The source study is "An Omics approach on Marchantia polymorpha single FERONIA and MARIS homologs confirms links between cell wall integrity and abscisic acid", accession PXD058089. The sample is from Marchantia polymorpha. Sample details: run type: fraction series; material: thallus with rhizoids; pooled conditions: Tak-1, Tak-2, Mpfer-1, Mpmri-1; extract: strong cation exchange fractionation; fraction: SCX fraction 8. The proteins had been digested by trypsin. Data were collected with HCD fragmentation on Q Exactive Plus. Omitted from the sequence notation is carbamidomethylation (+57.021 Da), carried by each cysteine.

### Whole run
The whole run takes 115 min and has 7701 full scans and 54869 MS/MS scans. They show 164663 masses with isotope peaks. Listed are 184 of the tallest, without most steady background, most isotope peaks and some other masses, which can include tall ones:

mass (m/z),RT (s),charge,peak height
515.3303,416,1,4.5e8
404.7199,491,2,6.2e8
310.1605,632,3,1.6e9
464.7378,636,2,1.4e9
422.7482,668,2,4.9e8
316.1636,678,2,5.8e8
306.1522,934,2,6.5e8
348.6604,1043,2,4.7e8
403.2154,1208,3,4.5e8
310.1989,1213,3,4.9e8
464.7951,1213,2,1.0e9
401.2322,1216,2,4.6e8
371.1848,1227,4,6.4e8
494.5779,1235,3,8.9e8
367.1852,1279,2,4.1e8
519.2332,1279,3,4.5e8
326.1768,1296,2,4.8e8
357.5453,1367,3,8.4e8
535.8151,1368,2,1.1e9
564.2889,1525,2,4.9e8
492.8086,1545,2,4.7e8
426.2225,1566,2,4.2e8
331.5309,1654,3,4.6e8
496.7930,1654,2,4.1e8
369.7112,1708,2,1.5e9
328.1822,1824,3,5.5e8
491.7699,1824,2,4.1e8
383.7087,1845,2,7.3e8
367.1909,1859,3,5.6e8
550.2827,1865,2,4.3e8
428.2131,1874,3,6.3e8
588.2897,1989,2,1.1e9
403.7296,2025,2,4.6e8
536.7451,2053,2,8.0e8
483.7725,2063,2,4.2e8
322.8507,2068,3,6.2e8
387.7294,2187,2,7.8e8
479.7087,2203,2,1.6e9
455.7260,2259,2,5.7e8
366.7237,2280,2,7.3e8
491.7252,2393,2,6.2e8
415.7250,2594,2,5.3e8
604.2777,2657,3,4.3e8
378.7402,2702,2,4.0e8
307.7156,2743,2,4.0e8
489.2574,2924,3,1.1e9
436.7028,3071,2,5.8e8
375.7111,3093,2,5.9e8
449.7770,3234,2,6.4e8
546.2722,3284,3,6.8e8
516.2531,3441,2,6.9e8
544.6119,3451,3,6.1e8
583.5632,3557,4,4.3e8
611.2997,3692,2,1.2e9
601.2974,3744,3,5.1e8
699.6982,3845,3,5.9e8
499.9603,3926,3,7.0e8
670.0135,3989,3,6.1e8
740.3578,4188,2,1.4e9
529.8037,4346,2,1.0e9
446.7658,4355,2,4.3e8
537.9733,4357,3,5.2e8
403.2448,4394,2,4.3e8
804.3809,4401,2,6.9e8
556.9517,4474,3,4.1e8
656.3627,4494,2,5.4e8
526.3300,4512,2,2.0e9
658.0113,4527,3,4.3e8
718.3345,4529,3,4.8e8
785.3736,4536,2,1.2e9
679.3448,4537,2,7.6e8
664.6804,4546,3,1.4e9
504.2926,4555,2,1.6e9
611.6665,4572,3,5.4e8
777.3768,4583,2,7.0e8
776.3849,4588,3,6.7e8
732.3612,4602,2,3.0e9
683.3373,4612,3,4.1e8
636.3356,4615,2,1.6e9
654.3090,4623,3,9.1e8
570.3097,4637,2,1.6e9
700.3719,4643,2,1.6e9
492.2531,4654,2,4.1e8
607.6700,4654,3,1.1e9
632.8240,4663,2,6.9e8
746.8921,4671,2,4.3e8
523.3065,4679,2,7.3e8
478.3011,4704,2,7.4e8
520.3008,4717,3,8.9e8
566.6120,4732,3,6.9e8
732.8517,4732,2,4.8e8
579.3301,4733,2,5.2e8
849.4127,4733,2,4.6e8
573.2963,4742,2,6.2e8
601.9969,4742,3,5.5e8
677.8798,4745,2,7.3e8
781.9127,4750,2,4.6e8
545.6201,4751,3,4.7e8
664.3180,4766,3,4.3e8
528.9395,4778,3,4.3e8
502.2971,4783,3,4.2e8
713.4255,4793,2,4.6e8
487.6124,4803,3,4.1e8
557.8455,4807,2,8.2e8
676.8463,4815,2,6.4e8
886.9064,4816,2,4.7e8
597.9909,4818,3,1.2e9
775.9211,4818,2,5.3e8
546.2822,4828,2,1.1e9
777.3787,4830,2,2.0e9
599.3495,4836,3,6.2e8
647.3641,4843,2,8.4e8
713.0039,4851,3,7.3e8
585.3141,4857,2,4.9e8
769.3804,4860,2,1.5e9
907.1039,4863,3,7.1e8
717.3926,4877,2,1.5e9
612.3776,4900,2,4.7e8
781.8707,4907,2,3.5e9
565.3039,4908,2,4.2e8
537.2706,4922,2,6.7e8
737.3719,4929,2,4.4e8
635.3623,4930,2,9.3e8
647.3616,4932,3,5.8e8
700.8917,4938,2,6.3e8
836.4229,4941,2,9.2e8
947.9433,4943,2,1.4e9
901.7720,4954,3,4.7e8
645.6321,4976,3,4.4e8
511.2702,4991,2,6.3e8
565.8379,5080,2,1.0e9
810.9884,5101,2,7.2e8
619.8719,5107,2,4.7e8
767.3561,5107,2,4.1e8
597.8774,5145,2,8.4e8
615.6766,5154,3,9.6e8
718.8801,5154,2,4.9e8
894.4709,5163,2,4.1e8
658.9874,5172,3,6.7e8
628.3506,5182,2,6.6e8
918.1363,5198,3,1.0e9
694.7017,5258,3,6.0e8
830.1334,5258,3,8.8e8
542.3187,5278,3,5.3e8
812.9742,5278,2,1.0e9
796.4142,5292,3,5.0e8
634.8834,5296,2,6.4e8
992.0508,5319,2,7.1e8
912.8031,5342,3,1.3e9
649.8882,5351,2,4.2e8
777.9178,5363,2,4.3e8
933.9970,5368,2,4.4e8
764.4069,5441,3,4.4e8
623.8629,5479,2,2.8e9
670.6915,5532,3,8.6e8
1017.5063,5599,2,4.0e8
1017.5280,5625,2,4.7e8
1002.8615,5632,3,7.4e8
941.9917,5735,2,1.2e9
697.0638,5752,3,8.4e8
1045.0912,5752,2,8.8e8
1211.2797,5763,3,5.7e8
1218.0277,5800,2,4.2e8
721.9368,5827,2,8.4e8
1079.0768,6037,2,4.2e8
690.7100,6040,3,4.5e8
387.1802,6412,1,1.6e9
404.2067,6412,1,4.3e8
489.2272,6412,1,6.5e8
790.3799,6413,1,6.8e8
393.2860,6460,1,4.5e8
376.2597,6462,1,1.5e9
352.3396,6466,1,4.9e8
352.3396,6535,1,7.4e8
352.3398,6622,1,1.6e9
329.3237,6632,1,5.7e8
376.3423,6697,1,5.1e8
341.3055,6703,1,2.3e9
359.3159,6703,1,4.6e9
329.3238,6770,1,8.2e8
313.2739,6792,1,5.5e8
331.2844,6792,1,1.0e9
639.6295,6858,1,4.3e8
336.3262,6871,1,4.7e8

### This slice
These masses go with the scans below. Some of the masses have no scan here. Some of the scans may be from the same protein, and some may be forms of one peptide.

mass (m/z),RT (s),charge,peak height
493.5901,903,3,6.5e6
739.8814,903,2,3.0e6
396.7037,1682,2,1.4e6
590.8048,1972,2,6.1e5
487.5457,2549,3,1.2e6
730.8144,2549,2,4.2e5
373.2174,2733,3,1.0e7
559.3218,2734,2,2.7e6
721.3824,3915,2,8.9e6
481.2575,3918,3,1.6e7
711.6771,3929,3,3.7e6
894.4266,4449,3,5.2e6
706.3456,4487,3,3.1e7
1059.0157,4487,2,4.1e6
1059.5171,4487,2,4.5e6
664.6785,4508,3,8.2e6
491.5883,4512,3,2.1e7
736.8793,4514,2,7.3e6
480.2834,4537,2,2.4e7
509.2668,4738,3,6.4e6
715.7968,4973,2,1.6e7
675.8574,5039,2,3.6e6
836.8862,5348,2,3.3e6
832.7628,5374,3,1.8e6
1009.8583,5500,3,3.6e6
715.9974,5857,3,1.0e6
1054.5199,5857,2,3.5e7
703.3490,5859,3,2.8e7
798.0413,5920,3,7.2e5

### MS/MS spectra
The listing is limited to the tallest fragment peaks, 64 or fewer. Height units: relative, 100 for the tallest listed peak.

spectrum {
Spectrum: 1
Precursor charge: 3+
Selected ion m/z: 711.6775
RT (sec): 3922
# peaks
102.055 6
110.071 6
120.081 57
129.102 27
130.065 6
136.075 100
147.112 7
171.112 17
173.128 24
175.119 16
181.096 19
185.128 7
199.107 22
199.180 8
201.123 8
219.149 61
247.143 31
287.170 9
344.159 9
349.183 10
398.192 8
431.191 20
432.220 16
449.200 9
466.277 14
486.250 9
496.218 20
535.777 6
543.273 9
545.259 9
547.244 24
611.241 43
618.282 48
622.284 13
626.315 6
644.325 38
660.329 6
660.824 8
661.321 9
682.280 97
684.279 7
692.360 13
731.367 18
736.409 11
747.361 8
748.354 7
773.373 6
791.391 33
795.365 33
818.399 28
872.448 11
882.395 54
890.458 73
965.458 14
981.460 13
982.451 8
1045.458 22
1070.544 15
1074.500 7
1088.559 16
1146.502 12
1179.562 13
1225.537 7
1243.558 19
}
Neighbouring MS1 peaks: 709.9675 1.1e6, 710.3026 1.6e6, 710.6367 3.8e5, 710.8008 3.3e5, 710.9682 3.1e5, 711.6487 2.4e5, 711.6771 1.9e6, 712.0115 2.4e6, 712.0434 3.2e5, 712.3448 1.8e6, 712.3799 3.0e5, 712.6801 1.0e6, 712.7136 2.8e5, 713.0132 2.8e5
Sequence: VFTGKEEVPTYSLADM(ox)SSR
Confidence in the match: 99%
From: phenylalanine--tRNA ligase (AXG93_3340s1210, A0A176VSH9)
Ions assigned:
y1: 175.119
y3: 349.183
y4: 496.218
y5: 611.241
y6: 682.280
y7: 795.365
y8: 882.395
y9: 1045.458
y10: 1146.502
y11: 1243.558
y11^2+: 622.284
b2: 247.143
b7: 791.391
b8: 890.458
b10: 1088.559
b11^2+: 626.315
y4-64: 432.220
y5-64: 547.244
y6-64: 618.282
y7-64: 731.367
y8-64: 818.399
y9-64: 981.460
y11-64: 1179.562
b7-18: 773.373
b8-18: 872.448
b10-18: 1070.544
b10-18^2+: 535.777
b12-18^2+: 660.824
b12-17^2+: 661.321
a2: 219.149
internal PT-28: 171.112
internal SL-28: 173.128
internal PT-18: 181.096
internal LA: 185.128
internal PT: 199.107
internal SL: 201.123
internal TGK: 287.170
internal PTYS: 449.200
imm(E): 102.055
imm(F): 120.081
imm(Y): 136.075

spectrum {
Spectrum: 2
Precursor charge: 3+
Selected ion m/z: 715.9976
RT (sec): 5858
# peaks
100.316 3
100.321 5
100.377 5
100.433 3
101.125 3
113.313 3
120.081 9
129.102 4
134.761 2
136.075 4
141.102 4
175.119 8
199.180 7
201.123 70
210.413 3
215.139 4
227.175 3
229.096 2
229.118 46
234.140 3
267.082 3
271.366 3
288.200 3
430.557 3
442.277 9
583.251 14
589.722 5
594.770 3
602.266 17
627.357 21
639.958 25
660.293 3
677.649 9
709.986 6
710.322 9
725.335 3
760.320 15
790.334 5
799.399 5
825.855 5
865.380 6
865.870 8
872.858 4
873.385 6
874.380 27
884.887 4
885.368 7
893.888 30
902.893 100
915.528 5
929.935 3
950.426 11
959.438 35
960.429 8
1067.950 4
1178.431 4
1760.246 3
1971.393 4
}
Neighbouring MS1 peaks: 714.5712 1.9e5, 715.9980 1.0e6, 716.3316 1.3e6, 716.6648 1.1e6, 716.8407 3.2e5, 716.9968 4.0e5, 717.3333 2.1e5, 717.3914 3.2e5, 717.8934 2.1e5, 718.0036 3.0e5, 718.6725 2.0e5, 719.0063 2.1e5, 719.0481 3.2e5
Sequence: DLIGPAMYFGLMGDGQPIGR plus a calcium ion in place of two protons (+37.947 Da), site not determined
Confidence in the match: 40%
From: UDP-arabinopyranose mutase (AXG93_3217s1280, A0A176VXV8), if the peptide is right
Ions assigned:
y1: 175.119
y4: 442.277
y6: 627.357
y14^2+: 790.334
y15^2+: 825.855
y16^2+: 874.380
y17^2+: 902.893
y17^3+: 602.266
y18^2+: 959.438
y18^3+: 639.958
y19^3+: 677.649
b2: 229.118
y16-18^2+: 865.380
y16-17^2+: 865.870
y17-18^2+: 893.888
y18-18^2+: 950.426
a2: 201.123
p-18^3+: 709.986
p-17^3+: 710.322
internal LI-28: 199.180
internal LI: 227.175
imm(F): 120.081
imm(Y): 136.075

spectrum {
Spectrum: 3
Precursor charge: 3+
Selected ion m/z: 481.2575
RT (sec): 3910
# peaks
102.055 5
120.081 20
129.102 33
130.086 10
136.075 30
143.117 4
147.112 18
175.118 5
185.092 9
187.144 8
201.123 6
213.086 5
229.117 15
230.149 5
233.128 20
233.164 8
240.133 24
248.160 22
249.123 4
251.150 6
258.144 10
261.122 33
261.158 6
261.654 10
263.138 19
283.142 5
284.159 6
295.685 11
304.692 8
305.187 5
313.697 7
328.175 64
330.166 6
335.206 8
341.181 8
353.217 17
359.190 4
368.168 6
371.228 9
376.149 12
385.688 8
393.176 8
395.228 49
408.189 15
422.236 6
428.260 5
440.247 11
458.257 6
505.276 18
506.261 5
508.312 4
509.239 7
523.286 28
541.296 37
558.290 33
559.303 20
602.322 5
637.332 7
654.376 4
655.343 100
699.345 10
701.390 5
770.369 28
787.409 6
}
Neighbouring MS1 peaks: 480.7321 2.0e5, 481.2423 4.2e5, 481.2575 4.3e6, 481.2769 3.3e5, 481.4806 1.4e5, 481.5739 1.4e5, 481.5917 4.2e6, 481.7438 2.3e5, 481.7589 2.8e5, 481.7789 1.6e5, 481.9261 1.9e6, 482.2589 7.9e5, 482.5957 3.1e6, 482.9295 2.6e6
Sequence: EKLSTIDPYFTK
Confidence in the match: 99%
From: UDP-arabinopyranose mutase (AXG93_3217s1280, A0A176VXV8)
Ions assigned:
y1: 147.112
y2: 248.160
y3: 395.228
y4: 558.290
y5: 655.343
y5^2+: 328.175
y6: 770.369
y6^2+: 385.688
b2: 258.144
b3: 371.228
b4: 458.257
b5: 559.303
y1-18: 129.102
y1-17: 130.086
y5-18: 637.332
b2-18: 240.133
b3-18: 353.217
b4-18: 440.247
b5-18: 541.296
b6-18: 654.376
a1: 102.055
a2: 230.149
internal DP-28: 185.092
internal LS: 201.123
internal DP: 213.086
internal ID: 229.117
internal PY-28: 233.128
internal FT: 249.123
internal PY: 261.122
internal TID: 330.166
internal DPY: 376.149
internal PYF: 408.189
internal PYFT: 509.239
imm(F): 120.081
imm(Y): 136.075

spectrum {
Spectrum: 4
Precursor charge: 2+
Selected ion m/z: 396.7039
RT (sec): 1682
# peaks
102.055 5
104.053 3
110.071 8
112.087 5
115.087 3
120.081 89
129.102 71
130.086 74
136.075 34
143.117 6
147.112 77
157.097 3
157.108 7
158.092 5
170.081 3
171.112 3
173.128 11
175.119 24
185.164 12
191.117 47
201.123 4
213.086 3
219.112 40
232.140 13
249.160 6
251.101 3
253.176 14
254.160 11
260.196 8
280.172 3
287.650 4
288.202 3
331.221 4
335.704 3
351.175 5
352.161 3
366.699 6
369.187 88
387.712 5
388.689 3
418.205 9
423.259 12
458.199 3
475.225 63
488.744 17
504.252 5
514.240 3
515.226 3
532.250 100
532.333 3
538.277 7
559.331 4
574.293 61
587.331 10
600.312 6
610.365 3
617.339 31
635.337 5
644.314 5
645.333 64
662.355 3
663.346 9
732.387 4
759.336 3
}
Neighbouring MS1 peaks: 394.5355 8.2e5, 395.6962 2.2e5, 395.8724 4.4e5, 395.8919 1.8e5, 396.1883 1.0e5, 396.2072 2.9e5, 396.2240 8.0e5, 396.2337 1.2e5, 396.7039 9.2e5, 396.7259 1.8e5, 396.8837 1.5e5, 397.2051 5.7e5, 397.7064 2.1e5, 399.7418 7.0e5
Sequence: FAVGGEGR
Confidence in the match: 99%
From: Proteasome activator subunit 4 (MARPO_0069s0005, A0A2R6WP86)
Ions assigned:
y1: 175.119
y2: 232.140
y4: 418.205
y5: 475.225
y6: 574.293
y6^2+: 287.650
y7: 645.333
b2: 219.112
y1-18: 157.108
y1-17: 158.092
y5-17: 458.199
a2: 191.117
imm(E): 102.055
imm(R-17): 112.087
imm(F): 120.081

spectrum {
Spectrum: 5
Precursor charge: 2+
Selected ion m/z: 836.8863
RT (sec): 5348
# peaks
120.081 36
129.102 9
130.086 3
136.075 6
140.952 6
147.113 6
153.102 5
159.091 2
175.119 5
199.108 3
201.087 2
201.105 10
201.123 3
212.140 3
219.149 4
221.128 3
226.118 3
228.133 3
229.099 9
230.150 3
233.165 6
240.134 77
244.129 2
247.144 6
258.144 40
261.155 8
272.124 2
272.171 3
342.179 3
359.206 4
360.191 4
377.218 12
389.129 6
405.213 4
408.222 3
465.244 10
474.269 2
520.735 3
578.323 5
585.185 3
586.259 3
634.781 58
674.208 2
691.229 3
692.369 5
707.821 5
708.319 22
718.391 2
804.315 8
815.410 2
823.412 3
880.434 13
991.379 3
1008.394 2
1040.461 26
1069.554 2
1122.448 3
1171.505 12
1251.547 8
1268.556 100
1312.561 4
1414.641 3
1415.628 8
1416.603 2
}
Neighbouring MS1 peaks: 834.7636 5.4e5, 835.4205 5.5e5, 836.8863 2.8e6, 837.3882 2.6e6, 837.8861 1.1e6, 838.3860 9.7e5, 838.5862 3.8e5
Sequence: GSLFPMCGMNLGFNK
Confidence in the match: 99%
From: UDP-arabinopyranose mutase (AXG93_3217s1280, A0A176VXV8)
Ions assigned:
y1: 147.113
y2: 261.155
y3: 408.222
y4: 465.244
y5: 578.323
y6: 692.369
y7: 823.412
y8: 880.434
y9: 1040.461
y9^2+: 520.735
y10: 1171.505
y10^2+: 586.259
y11: 1268.556
y11^2+: 634.781
y12: 1415.628
y12^2+: 708.319
b3: 258.144
b4: 405.213
y1-18: 129.102
y1-17: 130.086
y2-17: 244.129
b3-18: 240.134
a3: 230.150
a4: 377.218
internal PM-28: 201.105
internal SL: 201.123
internal NL: 228.133
internal PM: 229.099
internal PMC: 389.129
imm(F): 120.081

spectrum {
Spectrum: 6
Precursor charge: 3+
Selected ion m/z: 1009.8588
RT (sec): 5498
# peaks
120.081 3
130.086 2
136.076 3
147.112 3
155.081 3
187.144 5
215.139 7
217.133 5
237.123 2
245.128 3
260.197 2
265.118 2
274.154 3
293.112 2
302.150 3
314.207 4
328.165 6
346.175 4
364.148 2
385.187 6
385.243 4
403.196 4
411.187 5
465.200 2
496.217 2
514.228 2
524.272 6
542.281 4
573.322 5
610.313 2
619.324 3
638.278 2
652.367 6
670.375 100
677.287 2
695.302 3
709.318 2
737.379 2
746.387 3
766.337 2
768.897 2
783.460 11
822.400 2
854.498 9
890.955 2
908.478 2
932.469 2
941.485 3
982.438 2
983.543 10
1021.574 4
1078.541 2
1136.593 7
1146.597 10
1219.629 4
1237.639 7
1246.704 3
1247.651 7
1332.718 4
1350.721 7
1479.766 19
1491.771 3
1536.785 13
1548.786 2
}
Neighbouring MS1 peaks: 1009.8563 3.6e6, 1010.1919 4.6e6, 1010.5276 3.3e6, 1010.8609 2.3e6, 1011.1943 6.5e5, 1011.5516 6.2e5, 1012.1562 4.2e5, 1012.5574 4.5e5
Sequence: TLVAIGTHDLDTLEGPFTYEALPPSEIK
Confidence in the match: 99%
From: phenylalanine--tRNA ligase (AXG93_3340s1210, A0A176VSH9)
Ions assigned:
y1: 147.112
y2: 260.197
y5: 573.322
y6: 670.375
y7: 783.460
y8: 854.498
y9: 983.543
y10: 1146.597
y11: 1247.651
y13: 1491.771
y13^2+: 746.387
y14: 1548.786
b2: 215.139
b3: 314.207
b4: 385.243
b9: 908.478
b10: 1021.574
b11: 1136.593
b12: 1237.639
b12^2+: 619.324
b13: 1350.721
b14: 1479.766
b15: 1536.785
b15^2+: 768.897
b17^2+: 890.955
b18^2+: 941.485
y1-17: 130.086
y6-18: 652.367
y13-18^2+: 737.379
b12-18: 1219.629
b12-18^2+: 610.313
b13-18: 1332.718
b18-18^2+: 932.469
a2: 187.144
internal GP: 155.081
internal PF-28: 217.133
internal TY-28: 237.123
internal PF: 245.128
internal TY: 265.118
internal YE: 293.112
internal GPF: 302.150
internal PFT-18: 328.165
internal PFT: 346.175
internal YEA: 364.148
internal GPFT: 403.196
internal PPSE: 411.187
internal TYEA: 465.200
internal PPSEI: 524.272
internal PFTYE: 638.278
internal PFTYEA: 709.318
imm(F): 120.081
imm(Y): 136.076

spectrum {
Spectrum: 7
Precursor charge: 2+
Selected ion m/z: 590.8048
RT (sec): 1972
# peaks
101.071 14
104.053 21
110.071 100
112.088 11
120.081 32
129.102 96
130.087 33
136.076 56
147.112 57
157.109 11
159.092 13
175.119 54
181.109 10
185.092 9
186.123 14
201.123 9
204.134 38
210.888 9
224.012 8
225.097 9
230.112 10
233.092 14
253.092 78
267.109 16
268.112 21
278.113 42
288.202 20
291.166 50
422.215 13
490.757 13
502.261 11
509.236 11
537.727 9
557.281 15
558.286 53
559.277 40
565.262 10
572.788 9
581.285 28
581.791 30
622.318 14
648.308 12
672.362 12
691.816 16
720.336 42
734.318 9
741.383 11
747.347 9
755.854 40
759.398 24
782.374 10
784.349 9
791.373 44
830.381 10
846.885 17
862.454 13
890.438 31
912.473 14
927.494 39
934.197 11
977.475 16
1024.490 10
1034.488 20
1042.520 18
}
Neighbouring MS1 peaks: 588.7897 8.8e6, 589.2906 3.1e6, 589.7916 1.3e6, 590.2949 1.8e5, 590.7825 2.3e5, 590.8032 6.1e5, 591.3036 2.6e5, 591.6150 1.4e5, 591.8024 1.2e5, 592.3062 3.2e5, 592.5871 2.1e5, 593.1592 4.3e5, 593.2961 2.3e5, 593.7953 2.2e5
Sequence: RTSVDISMSGK
Confidence in the match: 99%
From: SAP domain-containing protein (AXG93_1487s1340, A0A176WN62)
Ions assigned:
y1: 147.112
y2: 204.134
y3: 291.166
y5: 509.236
y6: 622.318
y10: 1024.490
b5: 559.277
b6: 672.362
b7: 759.398
b8: 890.438
b9: 977.475
b10: 1034.488
y1-18: 129.102
y1-17: 130.087
y2-18: 186.123
b7-18: 741.383
p-18^2+: 581.791
imm(M): 104.053
imm(R-17): 112.088

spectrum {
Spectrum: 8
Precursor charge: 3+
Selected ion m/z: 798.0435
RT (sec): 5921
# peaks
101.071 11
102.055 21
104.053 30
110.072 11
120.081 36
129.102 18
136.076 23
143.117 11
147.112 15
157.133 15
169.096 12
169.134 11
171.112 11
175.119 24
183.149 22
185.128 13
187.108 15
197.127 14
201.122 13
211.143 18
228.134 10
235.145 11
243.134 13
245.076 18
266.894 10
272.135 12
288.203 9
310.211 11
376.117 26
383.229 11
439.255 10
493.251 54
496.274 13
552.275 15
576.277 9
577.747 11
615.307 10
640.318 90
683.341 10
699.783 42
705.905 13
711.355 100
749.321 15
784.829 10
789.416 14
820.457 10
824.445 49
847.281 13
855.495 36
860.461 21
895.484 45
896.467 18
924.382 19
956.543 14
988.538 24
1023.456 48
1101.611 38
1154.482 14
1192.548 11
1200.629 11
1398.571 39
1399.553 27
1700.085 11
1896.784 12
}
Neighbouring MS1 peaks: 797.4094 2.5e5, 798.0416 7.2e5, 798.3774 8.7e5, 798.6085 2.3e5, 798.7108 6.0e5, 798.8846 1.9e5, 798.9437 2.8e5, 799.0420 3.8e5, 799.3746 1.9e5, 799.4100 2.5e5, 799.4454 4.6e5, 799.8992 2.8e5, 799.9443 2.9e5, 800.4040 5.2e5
Sequence: SDVLHPCDVMEDVAIAFGFNR
Confidence in the match: 95%
From: phenylalanine--tRNA ligase (AXG93_3340s1210, A0A176VSH9)
Ions assigned:
y1: 175.119
y4: 493.251
y5: 640.318
y6: 711.355
y7: 824.445
y8: 895.484
b5: 552.275
b8: 924.382
b9: 1023.456
b10: 1154.482
b10^2+: 577.747
b12: 1398.571
b12^2+: 699.783
b13^2+: 749.321
b14^2+: 784.829
y2-17: 272.135
internal VA-28: 143.117
internal AI-28: 157.133
internal VA: 171.112
internal AI: 185.128
internal ED: 245.076
internal MED: 376.117
imm(E): 102.055
imm(M): 104.053
imm(H): 110.072
imm(F): 120.081

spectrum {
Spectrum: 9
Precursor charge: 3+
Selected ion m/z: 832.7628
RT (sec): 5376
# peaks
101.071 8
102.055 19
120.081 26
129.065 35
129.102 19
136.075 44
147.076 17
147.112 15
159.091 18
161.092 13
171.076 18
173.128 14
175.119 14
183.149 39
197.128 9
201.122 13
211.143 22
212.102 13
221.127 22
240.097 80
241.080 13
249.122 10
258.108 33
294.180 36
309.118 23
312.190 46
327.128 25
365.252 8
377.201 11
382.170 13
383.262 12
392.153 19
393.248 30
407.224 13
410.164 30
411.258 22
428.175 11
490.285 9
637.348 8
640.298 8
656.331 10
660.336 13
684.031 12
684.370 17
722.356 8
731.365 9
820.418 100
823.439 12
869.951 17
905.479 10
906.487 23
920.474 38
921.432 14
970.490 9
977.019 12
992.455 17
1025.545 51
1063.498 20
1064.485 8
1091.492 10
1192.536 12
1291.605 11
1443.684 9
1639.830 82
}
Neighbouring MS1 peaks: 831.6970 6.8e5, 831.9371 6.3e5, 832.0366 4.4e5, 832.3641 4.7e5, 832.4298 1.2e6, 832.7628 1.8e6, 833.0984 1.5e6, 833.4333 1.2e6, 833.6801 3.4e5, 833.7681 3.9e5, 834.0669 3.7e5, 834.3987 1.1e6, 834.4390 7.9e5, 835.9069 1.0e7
Sequence: unidentified

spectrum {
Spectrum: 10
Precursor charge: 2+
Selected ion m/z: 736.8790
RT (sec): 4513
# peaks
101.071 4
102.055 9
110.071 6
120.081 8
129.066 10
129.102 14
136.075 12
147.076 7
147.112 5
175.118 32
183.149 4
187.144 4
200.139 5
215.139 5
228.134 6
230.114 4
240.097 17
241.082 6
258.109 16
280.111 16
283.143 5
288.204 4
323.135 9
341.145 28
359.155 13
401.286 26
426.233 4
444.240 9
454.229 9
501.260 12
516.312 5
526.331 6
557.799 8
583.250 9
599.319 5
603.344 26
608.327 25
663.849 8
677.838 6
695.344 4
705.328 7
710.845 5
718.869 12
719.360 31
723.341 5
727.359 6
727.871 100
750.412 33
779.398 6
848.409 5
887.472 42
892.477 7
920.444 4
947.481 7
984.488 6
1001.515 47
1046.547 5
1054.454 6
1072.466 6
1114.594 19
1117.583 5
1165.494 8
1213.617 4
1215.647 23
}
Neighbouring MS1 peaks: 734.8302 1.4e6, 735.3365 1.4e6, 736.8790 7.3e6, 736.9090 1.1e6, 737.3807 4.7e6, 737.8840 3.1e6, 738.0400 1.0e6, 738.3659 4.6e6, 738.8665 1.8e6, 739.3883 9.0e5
Sequence: EQTLNHFSDLLR
Confidence in the match: 99%
From: phenylalanine--tRNA ligase (AXG93_3340s1210, A0A176VSH9)
Ions assigned:
y1: 175.118
y2: 288.204
y3: 401.286
y4: 516.312
y5: 603.344
y6: 750.412
y7: 887.472
y7^2+: 444.240
y8: 1001.515
y8^2+: 501.260
y9: 1114.594
y9^2+: 557.799
y10: 1215.647
y10^2+: 608.327
b2: 258.109
b3: 359.155
b6: 723.341
b9: 1072.466
y8-17: 984.488
y10-18^2+: 599.319
y11-17^2+: 663.849
b2-18: 240.097
b2-17: 241.082
b3-18: 341.145
b4-18: 454.229
b6-18: 705.328
b9-18: 1054.454
a1: 102.055
a2: 230.114
a6: 695.344
p-18^2+: 727.871
internal TL-28: 187.144
internal LN-28: 200.139
internal TL: 215.139
internal LN: 228.134
imm(Q): 101.071
imm(H): 110.071
imm(F): 120.081

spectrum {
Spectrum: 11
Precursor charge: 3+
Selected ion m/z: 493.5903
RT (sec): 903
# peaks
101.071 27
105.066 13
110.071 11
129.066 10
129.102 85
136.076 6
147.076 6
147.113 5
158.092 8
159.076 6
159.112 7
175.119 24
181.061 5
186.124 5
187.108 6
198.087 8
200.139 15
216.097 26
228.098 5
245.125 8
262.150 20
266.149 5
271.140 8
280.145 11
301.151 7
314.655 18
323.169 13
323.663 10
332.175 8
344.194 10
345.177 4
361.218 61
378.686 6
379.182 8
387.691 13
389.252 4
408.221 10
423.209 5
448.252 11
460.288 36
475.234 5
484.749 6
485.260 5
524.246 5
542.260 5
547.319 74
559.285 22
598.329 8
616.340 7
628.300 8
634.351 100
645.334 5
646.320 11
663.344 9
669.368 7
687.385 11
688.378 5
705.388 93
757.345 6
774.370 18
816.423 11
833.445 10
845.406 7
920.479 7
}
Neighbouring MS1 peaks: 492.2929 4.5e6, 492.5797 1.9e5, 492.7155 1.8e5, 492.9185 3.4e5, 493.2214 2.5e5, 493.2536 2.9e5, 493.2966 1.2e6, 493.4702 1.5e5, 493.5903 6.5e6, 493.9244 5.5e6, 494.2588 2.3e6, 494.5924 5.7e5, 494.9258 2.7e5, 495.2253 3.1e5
Sequence: AKGSSQSQASSVVSR
Confidence in the match: 98%
From: Protein transport protein Sec61 subunit beta (AXG93_3786s1140, A0A176W182)
Ions assigned:
y1: 175.119
y2: 262.150
y3: 361.218
y4: 460.288
y5: 547.319
y6: 634.351
y7: 705.388
y8: 833.445
y9: 920.479
b2: 200.139
b4: 344.194
b6: 559.285
b6^2+: 280.145
b7: 646.320
b7^2+: 323.663
b8: 774.370
b8^2+: 387.691
b9: 845.406
b9^2+: 423.209
y1-17: 158.092
y2-17: 245.125
y6-18: 616.340
y8-17: 816.423
y8-18^2+: 408.221
b6-17: 542.260
b6-18^2+: 271.140
b7-18: 628.300
b7-18^2+: 314.655
b8-17: 757.345
b8-18^2+: 378.686
internal AS: 159.076
internal SV-28: 159.112
internal KG: 186.124
internal SV: 187.108
internal SQ-18: 198.087
internal SQ: 216.097
internal ASSV: 345.177
imm(Q): 101.071

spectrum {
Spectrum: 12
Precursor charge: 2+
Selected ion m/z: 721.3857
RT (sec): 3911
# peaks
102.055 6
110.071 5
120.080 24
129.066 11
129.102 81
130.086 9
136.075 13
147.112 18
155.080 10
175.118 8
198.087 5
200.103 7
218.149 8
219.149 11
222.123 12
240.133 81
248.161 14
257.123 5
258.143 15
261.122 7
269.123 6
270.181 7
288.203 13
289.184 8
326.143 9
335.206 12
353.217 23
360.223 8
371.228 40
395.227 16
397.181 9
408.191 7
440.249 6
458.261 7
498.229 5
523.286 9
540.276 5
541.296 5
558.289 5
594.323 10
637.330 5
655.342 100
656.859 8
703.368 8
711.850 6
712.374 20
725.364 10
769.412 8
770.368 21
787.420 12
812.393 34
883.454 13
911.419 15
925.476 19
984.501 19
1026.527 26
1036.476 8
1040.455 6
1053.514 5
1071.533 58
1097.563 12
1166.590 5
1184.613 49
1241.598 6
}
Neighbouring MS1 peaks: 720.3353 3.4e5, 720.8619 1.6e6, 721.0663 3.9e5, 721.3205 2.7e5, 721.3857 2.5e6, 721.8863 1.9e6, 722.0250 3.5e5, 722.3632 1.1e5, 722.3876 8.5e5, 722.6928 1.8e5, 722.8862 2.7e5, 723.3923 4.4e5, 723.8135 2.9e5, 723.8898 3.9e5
The same neutral mass as scan 3, at another charge and at about the same time. Recurring here: scan 3's b3, b4, y1, y2, y3, y4, y5 and y6.
Sequence: EKLSTIDPYFTK
Confidence in the match: 99%
From: UDP-arabinopyranose mutase (AXG93_3217s1280, A0A176VXV8)
Ions assigned:
y1: 147.112
y2: 248.161
y3: 395.227
y4: 558.289
y5: 655.342
y6: 770.368
y7: 883.454
y8: 984.501
y9: 1071.533
y10: 1184.613
y11^2+: 656.859
b2: 258.143
b3: 371.228
b4: 458.261
b7: 787.420
y1-18: 129.102
y1-17: 130.086
y4-18: 540.276
y5-18: 637.330
y9-18: 1053.514
b2-18: 240.133
b3-18: 353.217
b4-18: 440.249
b5-18: 541.296
b7-18: 769.412
a1: 102.055
p-18^2+: 712.374
internal PY: 261.122
internal PYF: 408.191
imm(F): 120.080
imm(Y): 136.075
Likely co-fragmented peptide: AGAGSATLSMAYAAAK (2+, m/z 720.86): b2 129.066, b3 200.103, y2 218.149, b4 257.123, y3 289.184, y4 360.223, y5 523.286, y6 594.323, y7 725.364, y8 812.393, y9 925.476, y10 1026.527, y11 1097.563

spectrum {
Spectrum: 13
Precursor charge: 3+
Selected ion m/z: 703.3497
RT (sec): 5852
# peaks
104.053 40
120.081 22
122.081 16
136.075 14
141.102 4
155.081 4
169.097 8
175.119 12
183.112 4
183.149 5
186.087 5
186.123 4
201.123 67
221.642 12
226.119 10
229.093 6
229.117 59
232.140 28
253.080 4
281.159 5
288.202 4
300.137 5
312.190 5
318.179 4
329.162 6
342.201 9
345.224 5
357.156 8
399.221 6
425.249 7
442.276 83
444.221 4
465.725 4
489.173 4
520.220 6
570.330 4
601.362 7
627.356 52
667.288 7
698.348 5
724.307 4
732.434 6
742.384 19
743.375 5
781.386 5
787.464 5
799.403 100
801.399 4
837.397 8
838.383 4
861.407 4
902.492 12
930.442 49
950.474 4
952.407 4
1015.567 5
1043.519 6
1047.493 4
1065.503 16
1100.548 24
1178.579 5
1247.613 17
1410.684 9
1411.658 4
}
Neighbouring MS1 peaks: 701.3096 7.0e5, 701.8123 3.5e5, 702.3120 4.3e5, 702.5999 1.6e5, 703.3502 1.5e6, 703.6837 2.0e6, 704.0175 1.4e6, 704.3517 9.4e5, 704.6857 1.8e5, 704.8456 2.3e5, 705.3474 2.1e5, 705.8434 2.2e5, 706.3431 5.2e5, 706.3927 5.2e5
Sequence: DLIGPAMYFGLMGDGQPIGR
Confidence in the match: 99%
From: UDP-arabinopyranose mutase (AXG93_3217s1280, A0A176VXV8)
Ions assigned:
y1: 175.119
y2: 232.140
y3: 345.224
y4: 442.276
y4^2+: 221.642
y5: 570.330
y6: 627.356
y7: 742.384
y8: 799.403
y9: 930.442
y9^2+: 465.725
y10: 1043.519
y11: 1100.548
y12: 1247.613
y13: 1410.684
b2: 229.117
b3: 342.201
b4: 399.221
b7: 698.348
b8: 861.407
b10: 1065.503
b11: 1178.579
y4-17: 425.249
y8-18: 781.386
b10-18: 1047.493
a2: 201.123
internal PA-28: 141.102
internal GP: 155.081
internal PA: 169.097
internal GQ: 186.087
internal QP: 226.119
internal PAM: 300.137
internal FGL: 318.179
internal GPAM: 357.156
internal PAMYFG: 667.288
imm(M): 104.053
imm(F): 120.081
imm(Y): 136.075

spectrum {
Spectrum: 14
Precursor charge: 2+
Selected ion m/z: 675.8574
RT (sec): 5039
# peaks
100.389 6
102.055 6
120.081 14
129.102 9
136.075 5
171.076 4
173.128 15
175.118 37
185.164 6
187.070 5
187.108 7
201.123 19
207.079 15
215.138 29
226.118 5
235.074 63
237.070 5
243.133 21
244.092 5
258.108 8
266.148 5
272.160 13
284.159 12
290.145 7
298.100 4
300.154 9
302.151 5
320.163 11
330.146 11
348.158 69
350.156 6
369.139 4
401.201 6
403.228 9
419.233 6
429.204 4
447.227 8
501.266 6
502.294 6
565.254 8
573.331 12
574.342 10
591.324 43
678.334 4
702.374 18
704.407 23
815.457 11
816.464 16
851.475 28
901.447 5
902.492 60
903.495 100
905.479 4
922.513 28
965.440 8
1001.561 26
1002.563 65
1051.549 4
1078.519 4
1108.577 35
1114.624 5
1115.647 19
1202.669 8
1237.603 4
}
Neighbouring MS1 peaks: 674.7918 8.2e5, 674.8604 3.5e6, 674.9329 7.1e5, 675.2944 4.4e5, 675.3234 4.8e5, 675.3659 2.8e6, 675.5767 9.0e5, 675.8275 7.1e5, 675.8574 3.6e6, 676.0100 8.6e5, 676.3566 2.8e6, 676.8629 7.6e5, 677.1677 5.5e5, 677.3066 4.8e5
Sequence: LEGEAFLPTFAR
Confidence in the match: 99%
From: Proteasome activator subunit 4 (MARPO_0069s0005, A0A2R6WP86)
Ions assigned:
y1: 175.118
y5: 591.324
y6: 704.407
y7: 851.475
y8: 922.513
y9: 1051.549
y10: 1108.577
b2: 243.133
b3: 300.154
y8-17: 905.479
a2: 215.138
a3: 272.160
internal GEA: 258.108
imm(E): 102.055
imm(F): 120.081

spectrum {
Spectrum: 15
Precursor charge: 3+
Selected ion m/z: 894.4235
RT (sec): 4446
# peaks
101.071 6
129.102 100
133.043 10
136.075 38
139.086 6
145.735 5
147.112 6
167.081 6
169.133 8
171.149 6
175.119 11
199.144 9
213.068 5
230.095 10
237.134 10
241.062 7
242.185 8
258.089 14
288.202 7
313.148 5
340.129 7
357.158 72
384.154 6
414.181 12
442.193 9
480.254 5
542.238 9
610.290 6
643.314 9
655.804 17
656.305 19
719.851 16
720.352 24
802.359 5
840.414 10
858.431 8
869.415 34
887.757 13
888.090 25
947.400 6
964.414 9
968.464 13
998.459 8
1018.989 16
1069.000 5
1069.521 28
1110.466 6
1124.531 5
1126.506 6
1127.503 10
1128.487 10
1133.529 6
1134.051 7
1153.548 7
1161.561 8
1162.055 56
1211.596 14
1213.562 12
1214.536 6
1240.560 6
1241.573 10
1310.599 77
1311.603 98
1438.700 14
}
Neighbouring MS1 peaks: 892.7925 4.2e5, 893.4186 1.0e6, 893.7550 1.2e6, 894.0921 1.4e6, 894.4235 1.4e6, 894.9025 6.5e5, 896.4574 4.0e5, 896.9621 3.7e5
Sequence: CPVGQTTGYYIKPSQ(deam)EPEYFTGR isolated at M+2
Confidence in the match: 85%
From: phenylalanine--tRNA ligase (AXG93_3340s1210, A0A176VSH9)
Ions assigned:
y1: 175.119
y4: 480.254
y5: 643.314
y7: 869.415
y8: 998.459
y10: 1214.536
y11: 1311.603
y11^2+: 656.305
y12^2+: 720.352
y14^2+: 858.431
y16^2+: 968.464
y17^2+: 1018.989
y18^2+: 1069.521
y19^2+: 1133.529
y20^2+: 1162.055
y21^2+: 1211.596
y22^3+: 840.414
b2: 258.089
b3: 357.158
b4: 414.181
b5: 542.238
b9: 964.414
b10: 1127.503
b11: 1240.560
y19-18^2+: 1124.531
y20-17^2+: 1153.548
b9-17: 947.400
b10-17: 1110.466
a1: 133.043
a2: 230.095
p-18^3+: 887.757
p-17^3+: 888.090
internal IK: 242.185
internal GYY: 384.154
imm(Q): 101.071
imm(Y): 136.075
b11 isotope: 1241.573

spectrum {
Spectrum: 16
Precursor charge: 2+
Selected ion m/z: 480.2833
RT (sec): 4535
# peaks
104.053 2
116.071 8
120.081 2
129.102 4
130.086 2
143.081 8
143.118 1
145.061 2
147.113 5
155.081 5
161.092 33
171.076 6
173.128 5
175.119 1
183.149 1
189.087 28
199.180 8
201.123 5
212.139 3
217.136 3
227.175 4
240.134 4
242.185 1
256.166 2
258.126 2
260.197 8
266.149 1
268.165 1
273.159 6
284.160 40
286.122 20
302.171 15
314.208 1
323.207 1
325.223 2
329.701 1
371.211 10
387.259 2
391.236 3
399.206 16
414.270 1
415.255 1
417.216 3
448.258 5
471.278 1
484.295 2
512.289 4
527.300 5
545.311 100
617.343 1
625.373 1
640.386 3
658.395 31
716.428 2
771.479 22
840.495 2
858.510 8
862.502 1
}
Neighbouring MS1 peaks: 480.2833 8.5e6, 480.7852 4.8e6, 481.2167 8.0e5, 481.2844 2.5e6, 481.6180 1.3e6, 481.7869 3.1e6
Sequence: TSLLPGMLK
Confidence in the match: 99%
From: phenylalanine--tRNA ligase (AXG93_3340s1210, A0A176VSH9)
Ions assigned:
y1: 147.113
y2: 260.197
y3: 391.236
y4: 448.258
y5: 545.311
y5^2+: 273.159
y6: 658.395
y6^2+: 329.701
y7: 771.479
y8: 858.510
b2: 189.087
b3: 302.171
b4: 415.255
y1-18: 129.102
y1-17: 130.086
y2-18: 242.185
y8-18: 840.495
b2-18: 171.076
b3-18: 284.160
a2: 161.092
a4: 387.259
p-18^2+: 471.278
internal PG: 155.081
internal SL-28: 173.128
internal LL-28: 199.180
internal SL: 201.123
internal LL: 227.175
internal LPG: 268.165
internal PGM: 286.122
internal SLL: 314.208
internal LPGM: 399.206
imm(M): 104.053

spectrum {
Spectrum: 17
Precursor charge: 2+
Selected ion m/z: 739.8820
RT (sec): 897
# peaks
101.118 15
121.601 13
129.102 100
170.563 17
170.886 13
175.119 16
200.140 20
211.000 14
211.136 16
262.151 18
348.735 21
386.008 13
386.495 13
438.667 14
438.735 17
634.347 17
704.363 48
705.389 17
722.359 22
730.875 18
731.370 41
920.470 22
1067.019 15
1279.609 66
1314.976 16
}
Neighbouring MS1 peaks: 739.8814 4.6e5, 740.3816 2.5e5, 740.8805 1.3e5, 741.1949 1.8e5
The same neutral mass as scan 11, at another charge and at about the same time. Recurring here: scan 11's b2, y1, y2, y6, y7 and y9.
Sequence: AKGSSQSQASSVVSR
Confidence in the match: 99%
From: Protein transport protein Sec61 subunit beta (AXG93_3786s1140, A0A176W182)
Ions assigned:
y1: 175.119
y2: 262.151
y6: 634.347
y7: 705.389
y9: 920.470
y13: 1279.609
y14^2+: 704.363
b2: 200.140
p-18^2+: 730.875
p-17^2+: 731.370

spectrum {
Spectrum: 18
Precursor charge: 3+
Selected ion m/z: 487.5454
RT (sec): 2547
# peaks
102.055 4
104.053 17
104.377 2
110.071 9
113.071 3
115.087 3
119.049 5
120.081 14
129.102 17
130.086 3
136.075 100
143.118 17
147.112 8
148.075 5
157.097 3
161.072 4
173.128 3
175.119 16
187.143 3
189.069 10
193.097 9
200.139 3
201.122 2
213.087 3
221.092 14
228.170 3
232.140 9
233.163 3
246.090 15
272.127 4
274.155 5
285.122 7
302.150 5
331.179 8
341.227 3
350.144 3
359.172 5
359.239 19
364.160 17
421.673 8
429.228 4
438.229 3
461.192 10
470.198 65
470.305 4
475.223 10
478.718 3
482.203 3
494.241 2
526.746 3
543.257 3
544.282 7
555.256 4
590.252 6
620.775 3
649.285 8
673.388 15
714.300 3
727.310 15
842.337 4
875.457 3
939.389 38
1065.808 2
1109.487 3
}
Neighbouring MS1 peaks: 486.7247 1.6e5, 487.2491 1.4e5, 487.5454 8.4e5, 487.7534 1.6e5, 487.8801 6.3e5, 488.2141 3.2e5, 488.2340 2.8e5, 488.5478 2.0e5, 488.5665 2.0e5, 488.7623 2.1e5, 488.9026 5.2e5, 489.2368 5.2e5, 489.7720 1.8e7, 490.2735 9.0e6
Sequence: YGMGIPDHDNEGR
Confidence in the match: 99%
From: SAP domain-containing protein (AXG93_1487s1340, A0A176WN62)
Ions assigned:
y1: 175.119
y2: 232.140
y4: 475.223
y5: 590.252
y6: 727.310
y6^2+: 364.160
y7: 842.337
y7^2+: 421.673
y8: 939.389
y8^2+: 470.198
y9^2+: 526.746
y10: 1109.487
y10^2+: 555.256
y11^2+: 620.775
y12^2+: 649.285
b2: 221.092
y8-18^2+: 461.192
a2: 193.097
internal GM: 189.069
internal PD: 213.087
internal GMG: 246.090
internal PDH: 350.144
internal GMGI: 359.172
imm(E): 102.055
imm(M): 104.053
imm(H): 110.071
imm(Y): 136.075

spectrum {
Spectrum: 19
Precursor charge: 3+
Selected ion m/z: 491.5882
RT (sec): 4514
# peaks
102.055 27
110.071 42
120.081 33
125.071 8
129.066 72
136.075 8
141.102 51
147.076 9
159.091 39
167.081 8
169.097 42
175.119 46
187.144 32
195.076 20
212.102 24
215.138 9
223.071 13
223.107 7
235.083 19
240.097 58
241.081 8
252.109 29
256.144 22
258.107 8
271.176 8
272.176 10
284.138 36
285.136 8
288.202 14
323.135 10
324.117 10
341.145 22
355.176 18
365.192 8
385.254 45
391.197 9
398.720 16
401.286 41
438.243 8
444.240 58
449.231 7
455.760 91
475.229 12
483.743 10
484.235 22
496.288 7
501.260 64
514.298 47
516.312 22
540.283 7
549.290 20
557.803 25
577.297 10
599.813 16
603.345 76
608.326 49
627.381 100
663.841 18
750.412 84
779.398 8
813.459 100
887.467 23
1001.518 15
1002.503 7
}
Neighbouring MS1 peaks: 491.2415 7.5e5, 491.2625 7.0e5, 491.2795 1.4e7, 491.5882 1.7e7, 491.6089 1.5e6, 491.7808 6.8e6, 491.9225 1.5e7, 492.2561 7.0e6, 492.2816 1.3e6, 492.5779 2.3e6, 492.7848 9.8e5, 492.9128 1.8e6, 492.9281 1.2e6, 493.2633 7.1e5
Same neutral mass as scan 10, at another charge and at about the same time. Shared peaks include that scan's y5, y6, y7, y7^2+, y8, y8^2+, y9^2+ and y10^2+.
Sequence: EQTLNHFSDLLR
Confidence in the match: 99%
From: phenylalanine--tRNA ligase (AXG93_3340s1210, A0A176VSH9)
Ions assigned:
y1: 175.119
y2: 288.202
y3: 401.286
y4: 516.312
y5: 603.345
y6: 750.412
y7: 887.467
y7^2+: 444.240
y8: 1001.518
y8^2+: 501.260
y9^2+: 557.803
y10^2+: 608.326
b2: 258.107
y2-17: 271.176
y9-17^2+: 549.290
y10-17^2+: 599.813
y11-17^2+: 663.841
b2-18: 240.097
b2-17: 241.081
b3-18: 341.145
a1: 102.055
internal TL-28: 187.144
internal TL: 215.138
internal NH: 252.109
internal HF: 285.136
internal LNH: 365.192
imm(H): 110.071
imm(F): 120.081
Likely co-fragmented peptide: APWLEPLR (2+, m/z 491.28): b2 169.097, b3 355.176, y3 385.254, y4 514.298, y5 627.381, y6 813.459

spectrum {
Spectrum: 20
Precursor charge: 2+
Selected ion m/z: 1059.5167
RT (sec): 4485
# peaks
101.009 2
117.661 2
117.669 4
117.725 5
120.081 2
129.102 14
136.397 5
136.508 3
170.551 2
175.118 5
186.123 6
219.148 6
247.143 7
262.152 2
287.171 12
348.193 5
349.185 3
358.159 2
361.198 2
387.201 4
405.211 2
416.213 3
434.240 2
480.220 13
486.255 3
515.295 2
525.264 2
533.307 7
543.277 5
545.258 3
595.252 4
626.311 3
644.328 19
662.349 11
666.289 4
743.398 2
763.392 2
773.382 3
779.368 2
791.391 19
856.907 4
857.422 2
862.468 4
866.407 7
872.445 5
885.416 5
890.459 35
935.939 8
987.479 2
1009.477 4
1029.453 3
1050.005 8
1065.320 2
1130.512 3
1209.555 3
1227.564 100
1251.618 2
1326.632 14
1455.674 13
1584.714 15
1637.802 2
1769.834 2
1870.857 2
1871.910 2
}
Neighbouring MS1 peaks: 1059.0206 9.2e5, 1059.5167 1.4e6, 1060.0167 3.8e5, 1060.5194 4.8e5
Sequence: VFTGKEEVPTYSLADMSSR isolated at M+1
Confidence in the match: 99%
From: phenylalanine--tRNA ligase (AXG93_3340s1210, A0A176VSH9)
Ions assigned:
y1: 175.118
y2: 262.152
y3: 349.185
y4: 480.220
y5: 595.252
y6: 666.289
y7: 779.368
y8: 866.407
y9: 1029.453
y10: 1130.512
y11: 1227.564
y12: 1326.632
y13: 1455.674
y14: 1584.714
y15^2+: 856.907
y16: 1769.834
y16^2+: 885.416
y17^2+: 935.939
y18^2+: 1009.477
b2: 247.143
b3: 348.193
b4: 405.211
b5: 533.307
b6: 662.349
b7: 791.391
b8: 890.459
b11: 1251.618
b11^2+: 626.311
b15: 1637.802
y11-18: 1209.555
b4-18: 387.201
b5-18: 515.295
b7-18: 773.382
b8-18: 872.445
a2: 219.148
a7: 763.392
a8: 862.468
p-18^2+: 1050.005
internal GK: 186.123
internal TGK: 287.171
internal EEV: 358.159
internal TGKE: 416.213
internal FTGK: 434.240
internal KEEV: 486.255
imm(F): 120.081

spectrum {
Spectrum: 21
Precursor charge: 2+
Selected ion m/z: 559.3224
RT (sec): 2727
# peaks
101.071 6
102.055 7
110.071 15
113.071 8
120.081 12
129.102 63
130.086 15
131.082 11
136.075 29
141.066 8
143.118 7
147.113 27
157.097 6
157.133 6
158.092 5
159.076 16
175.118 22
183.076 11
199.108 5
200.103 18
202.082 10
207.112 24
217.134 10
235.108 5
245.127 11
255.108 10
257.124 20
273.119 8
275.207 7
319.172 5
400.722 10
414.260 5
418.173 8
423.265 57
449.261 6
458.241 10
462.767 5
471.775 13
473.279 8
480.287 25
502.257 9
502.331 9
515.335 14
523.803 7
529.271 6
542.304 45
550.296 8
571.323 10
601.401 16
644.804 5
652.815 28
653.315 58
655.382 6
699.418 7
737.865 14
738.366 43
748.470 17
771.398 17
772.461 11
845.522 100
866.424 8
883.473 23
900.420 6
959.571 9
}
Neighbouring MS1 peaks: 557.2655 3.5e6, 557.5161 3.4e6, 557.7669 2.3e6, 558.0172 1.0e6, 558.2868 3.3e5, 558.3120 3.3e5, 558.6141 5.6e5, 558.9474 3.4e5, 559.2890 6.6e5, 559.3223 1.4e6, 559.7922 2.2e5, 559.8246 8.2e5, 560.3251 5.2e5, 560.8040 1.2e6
Sequence: ASNPFVNLKK
Confidence in the match: 99%
From: UDP-arabinopyranose mutase (AXG93_3217s1280, A0A176VXV8)
Ions assigned:
y1: 147.113
y2: 275.207
y4: 502.331
y5: 601.401
y6: 748.470
y7: 845.522
y7^2+: 423.265
y8: 959.571
y8^2+: 480.287
y9^2+: 523.803
b2: 159.076
b3: 273.119
y1-18: 129.102
y1-17: 130.086
y8-17^2+: 471.775
b2-18: 141.066
b3-18: 255.108
a2: 131.082
a3: 245.127
internal NPFV: 458.241
internal PFVNL: 571.323
internal PFVNLK: 699.418
imm(F): 120.081

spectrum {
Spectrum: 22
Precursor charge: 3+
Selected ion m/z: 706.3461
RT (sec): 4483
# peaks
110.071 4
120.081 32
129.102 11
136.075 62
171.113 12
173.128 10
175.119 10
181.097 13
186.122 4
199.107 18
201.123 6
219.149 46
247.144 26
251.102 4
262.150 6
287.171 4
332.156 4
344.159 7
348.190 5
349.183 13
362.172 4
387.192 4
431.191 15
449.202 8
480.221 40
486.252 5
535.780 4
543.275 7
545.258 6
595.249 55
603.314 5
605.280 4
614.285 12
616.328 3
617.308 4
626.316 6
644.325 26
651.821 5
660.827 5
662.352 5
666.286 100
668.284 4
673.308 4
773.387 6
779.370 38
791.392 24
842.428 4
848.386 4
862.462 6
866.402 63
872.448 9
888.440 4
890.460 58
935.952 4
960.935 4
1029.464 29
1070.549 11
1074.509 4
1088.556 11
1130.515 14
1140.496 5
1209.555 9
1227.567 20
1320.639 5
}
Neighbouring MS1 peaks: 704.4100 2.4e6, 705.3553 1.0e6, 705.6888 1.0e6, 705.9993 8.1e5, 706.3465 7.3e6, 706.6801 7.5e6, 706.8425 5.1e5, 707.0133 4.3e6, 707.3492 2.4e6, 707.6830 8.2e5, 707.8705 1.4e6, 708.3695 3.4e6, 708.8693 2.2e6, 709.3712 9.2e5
Compared with scan 1, this peptide measures about 15.99 Da lighter. Recurring here: that scan's b2, b7, b8, b10, b11^2+, y1 and y3. Shifted by that mass: that scan's y4 to 480.221, y5 to 595.249, y6 to 666.286, y7 to 779.370, y8 to 866.402.
Sequence: VFTGKEEVPTYSLADMSSR
Confidence in the match: 99%
From: phenylalanine--tRNA ligase (AXG93_3340s1210, A0A176VSH9)
Ions assigned:
y1: 175.119
y2: 262.150
y3: 349.183
y4: 480.221
y5: 595.249
y6: 666.286
y7: 779.370
y8: 866.402
y9: 1029.464
y10: 1130.515
y11: 1227.567
y11^2+: 614.285
y17^2+: 935.952
b2: 247.144
b3: 348.190
b6: 662.352
b7: 791.392
b8: 890.460
b10: 1088.556
b11^2+: 626.316
y3-17: 332.156
y8-18: 848.386
y11-18: 1209.555
y11-18^2+: 605.280
b7-18: 773.387
b7-18^2+: 387.192
b8-18: 872.448
b10-18: 1070.549
b10-18^2+: 535.780
b11-18^2+: 617.308
b12-18: 1320.639
b12-18^2+: 660.827
a2: 219.149
a8: 862.462
internal PT-28: 171.113
internal SL-28: 173.128
internal PT-18: 181.097
internal GK: 186.122
internal PT: 199.107
internal SL: 201.123
internal YS: 251.102
internal TGK: 287.171
internal PTY-18: 344.159
internal PTY: 362.172
internal PTYS: 449.202
internal KEEV: 486.252
imm(F): 120.081
imm(Y): 136.075

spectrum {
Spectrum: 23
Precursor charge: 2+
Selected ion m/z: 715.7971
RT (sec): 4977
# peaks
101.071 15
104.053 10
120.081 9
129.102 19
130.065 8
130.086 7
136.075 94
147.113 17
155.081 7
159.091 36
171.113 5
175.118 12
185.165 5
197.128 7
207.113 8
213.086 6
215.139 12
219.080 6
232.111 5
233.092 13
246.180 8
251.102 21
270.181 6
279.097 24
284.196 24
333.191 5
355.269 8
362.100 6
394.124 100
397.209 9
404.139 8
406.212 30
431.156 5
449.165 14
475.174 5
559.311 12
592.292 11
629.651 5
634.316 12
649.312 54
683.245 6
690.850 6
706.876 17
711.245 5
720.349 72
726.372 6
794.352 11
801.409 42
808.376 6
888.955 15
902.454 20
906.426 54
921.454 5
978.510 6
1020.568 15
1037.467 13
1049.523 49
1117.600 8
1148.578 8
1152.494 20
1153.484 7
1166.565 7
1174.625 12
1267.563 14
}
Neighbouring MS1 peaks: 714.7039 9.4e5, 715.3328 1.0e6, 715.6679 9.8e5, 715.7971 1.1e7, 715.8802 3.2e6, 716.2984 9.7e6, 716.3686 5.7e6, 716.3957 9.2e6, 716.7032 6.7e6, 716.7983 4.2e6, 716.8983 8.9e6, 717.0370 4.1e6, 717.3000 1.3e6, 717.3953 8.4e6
Sequence: YDDMWAGWCVK
Confidence in the match: 99%
From: UDP-arabinopyranose mutase (AXG93_3217s1280, A0A176VXV8)
Ions assigned:
y1: 147.113
y2: 246.180
y3: 406.212
y4: 592.292
y5: 649.312
y6: 720.349
y7: 906.426
y8: 1037.467
y9: 1152.494
b2: 279.097
b3: 394.124
b5: 711.245
y1-18: 129.102
y1-17: 130.086
a2: 251.102
a5: 683.245
internal DDM: 362.100
internal GWC: 404.139
internal AGWC: 475.174
imm(M): 104.053
imm(Y): 136.075
imm(W): 159.091

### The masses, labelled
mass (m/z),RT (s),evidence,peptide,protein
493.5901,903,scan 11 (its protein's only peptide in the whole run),AKGSSQSQASSVVSR,Protein transport protein Sec61 subunit beta (A0A176W182) (rests on one peptide)
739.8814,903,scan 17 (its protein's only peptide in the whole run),AKGSSQSQASSVVSR,Protein transport protein Sec61 subunit beta (A0A176W182) (rests on one peptide)
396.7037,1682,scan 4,FAVGGEGR,Proteasome activator subunit 4 (A0A2R6WP86)
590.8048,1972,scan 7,RTSVDISMSGK,SAP domain-containing protein (A0A176WN62)
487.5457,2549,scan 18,YGMGIPDHDNEGR,SAP domain-containing protein (A0A176WN62)
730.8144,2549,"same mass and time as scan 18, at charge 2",YGMGIPDHDNEGR,SAP domain-containing protein (A0A176WN62)
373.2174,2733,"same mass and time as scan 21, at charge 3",ASNPFVNLKK,UDP-arabinopyranose mutase (A0A176VXV8)
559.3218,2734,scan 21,ASNPFVNLKK,UDP-arabinopyranose mutase (A0A176VXV8)
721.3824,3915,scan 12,EKLSTIDPYFTK,UDP-arabinopyranose mutase (A0A176VXV8)
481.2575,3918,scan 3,EKLSTIDPYFTK,UDP-arabinopyranose mutase (A0A176VXV8)
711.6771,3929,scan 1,VFTGKEEVPTYSLADM(ox)SSR,phenylalanine--tRNA ligase (A0A176VSH9)
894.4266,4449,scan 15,CPVGQTTGYYIKPSQ(deam)EPEYFTGR isolated at M+2,phenylalanine--tRNA ligase (A0A176VSH9)
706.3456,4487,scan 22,VFTGKEEVPTYSLADMSSR,phenylalanine--tRNA ligase (A0A176VSH9)
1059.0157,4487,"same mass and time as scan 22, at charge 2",VFTGKEEVPTYSLADMSSR,phenylalanine--tRNA ligase (A0A176VSH9)
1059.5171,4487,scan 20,VFTGKEEVPTYSLADMSSR isolated at M+1,phenylalanine--tRNA ligase (A0A176VSH9)
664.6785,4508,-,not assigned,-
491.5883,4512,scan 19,EQTLNHFSDLLR,phenylalanine--tRNA ligase (A0A176VSH9)
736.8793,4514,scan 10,EQTLNHFSDLLR,phenylalanine--tRNA ligase (A0A176VSH9)
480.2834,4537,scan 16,TSLLPGMLK,phenylalanine--tRNA ligase (A0A176VSH9)
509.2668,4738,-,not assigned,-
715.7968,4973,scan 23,YDDMWAGWCVK,UDP-arabinopyranose mutase (A0A176VXV8)
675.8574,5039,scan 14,LEGEAFLPTFAR,Proteasome activator subunit 4 (A0A2R6WP86)
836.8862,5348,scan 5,GSLFPMCGMNLGFNK,UDP-arabinopyranose mutase (A0A176VXV8)
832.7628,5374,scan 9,not assigned,-
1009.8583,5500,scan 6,TLVAIGTHDLDTLEGPFTYEALPPSEIK,phenylalanine--tRNA ligase (A0A176VSH9)
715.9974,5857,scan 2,"DLIGPAMYFGLMGDGQPIGR plus a calcium ion in place of two protons (+37.947 Da), site not determined (only a guess)","UDP-arabinopyranose mutase (A0A176VXV8), if the peptide is right"
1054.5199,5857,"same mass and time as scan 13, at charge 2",DLIGPAMYFGLMGDGQPIGR,UDP-arabinopyranose mutase (A0A176VXV8)
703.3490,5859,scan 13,DLIGPAMYFGLMGDGQPIGR,UDP-arabinopyranose mutase (A0A176VXV8)
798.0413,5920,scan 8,SDVLHPCDVMEDVAIAFGFNR,phenylalanine--tRNA ligase (A0A176VSH9)

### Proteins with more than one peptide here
- Scans 1, 6, 8, 10, 15, 16, 19, 20 and 22: 6 peptides of phenylalanine--tRNA ligase (AXG93_3340s1210, A0A176VSH9). These scans cover residues 135-153, 205-232, 407-427, 441-452, 513-521 and 588-610 of its 652 residues.
- Scans 3, 5, 12, 13, 21 and 23: 5 peptides of UDP-arabinopyranose mutase (AXG93_3217s1280, A0A176VXV8). These scans cover residues 205-250, 272-281 and 321-332 of its 371 residues. Scan 2 may belong here too.
- Scans 4 and 14: 2 peptides of Proteasome activator subunit 4 (MARPO_0069s0005, A0A2R6WP86). These scans cover residues 1335-1346 and 1431-1438 of its 1875 residues.
- Scans 7 and 18: 2 peptides of SAP domain-containing protein (AXG93_1487s1340, A0A176WN62). These scans cover residues 371-381 and 588-600 of its 818 residues.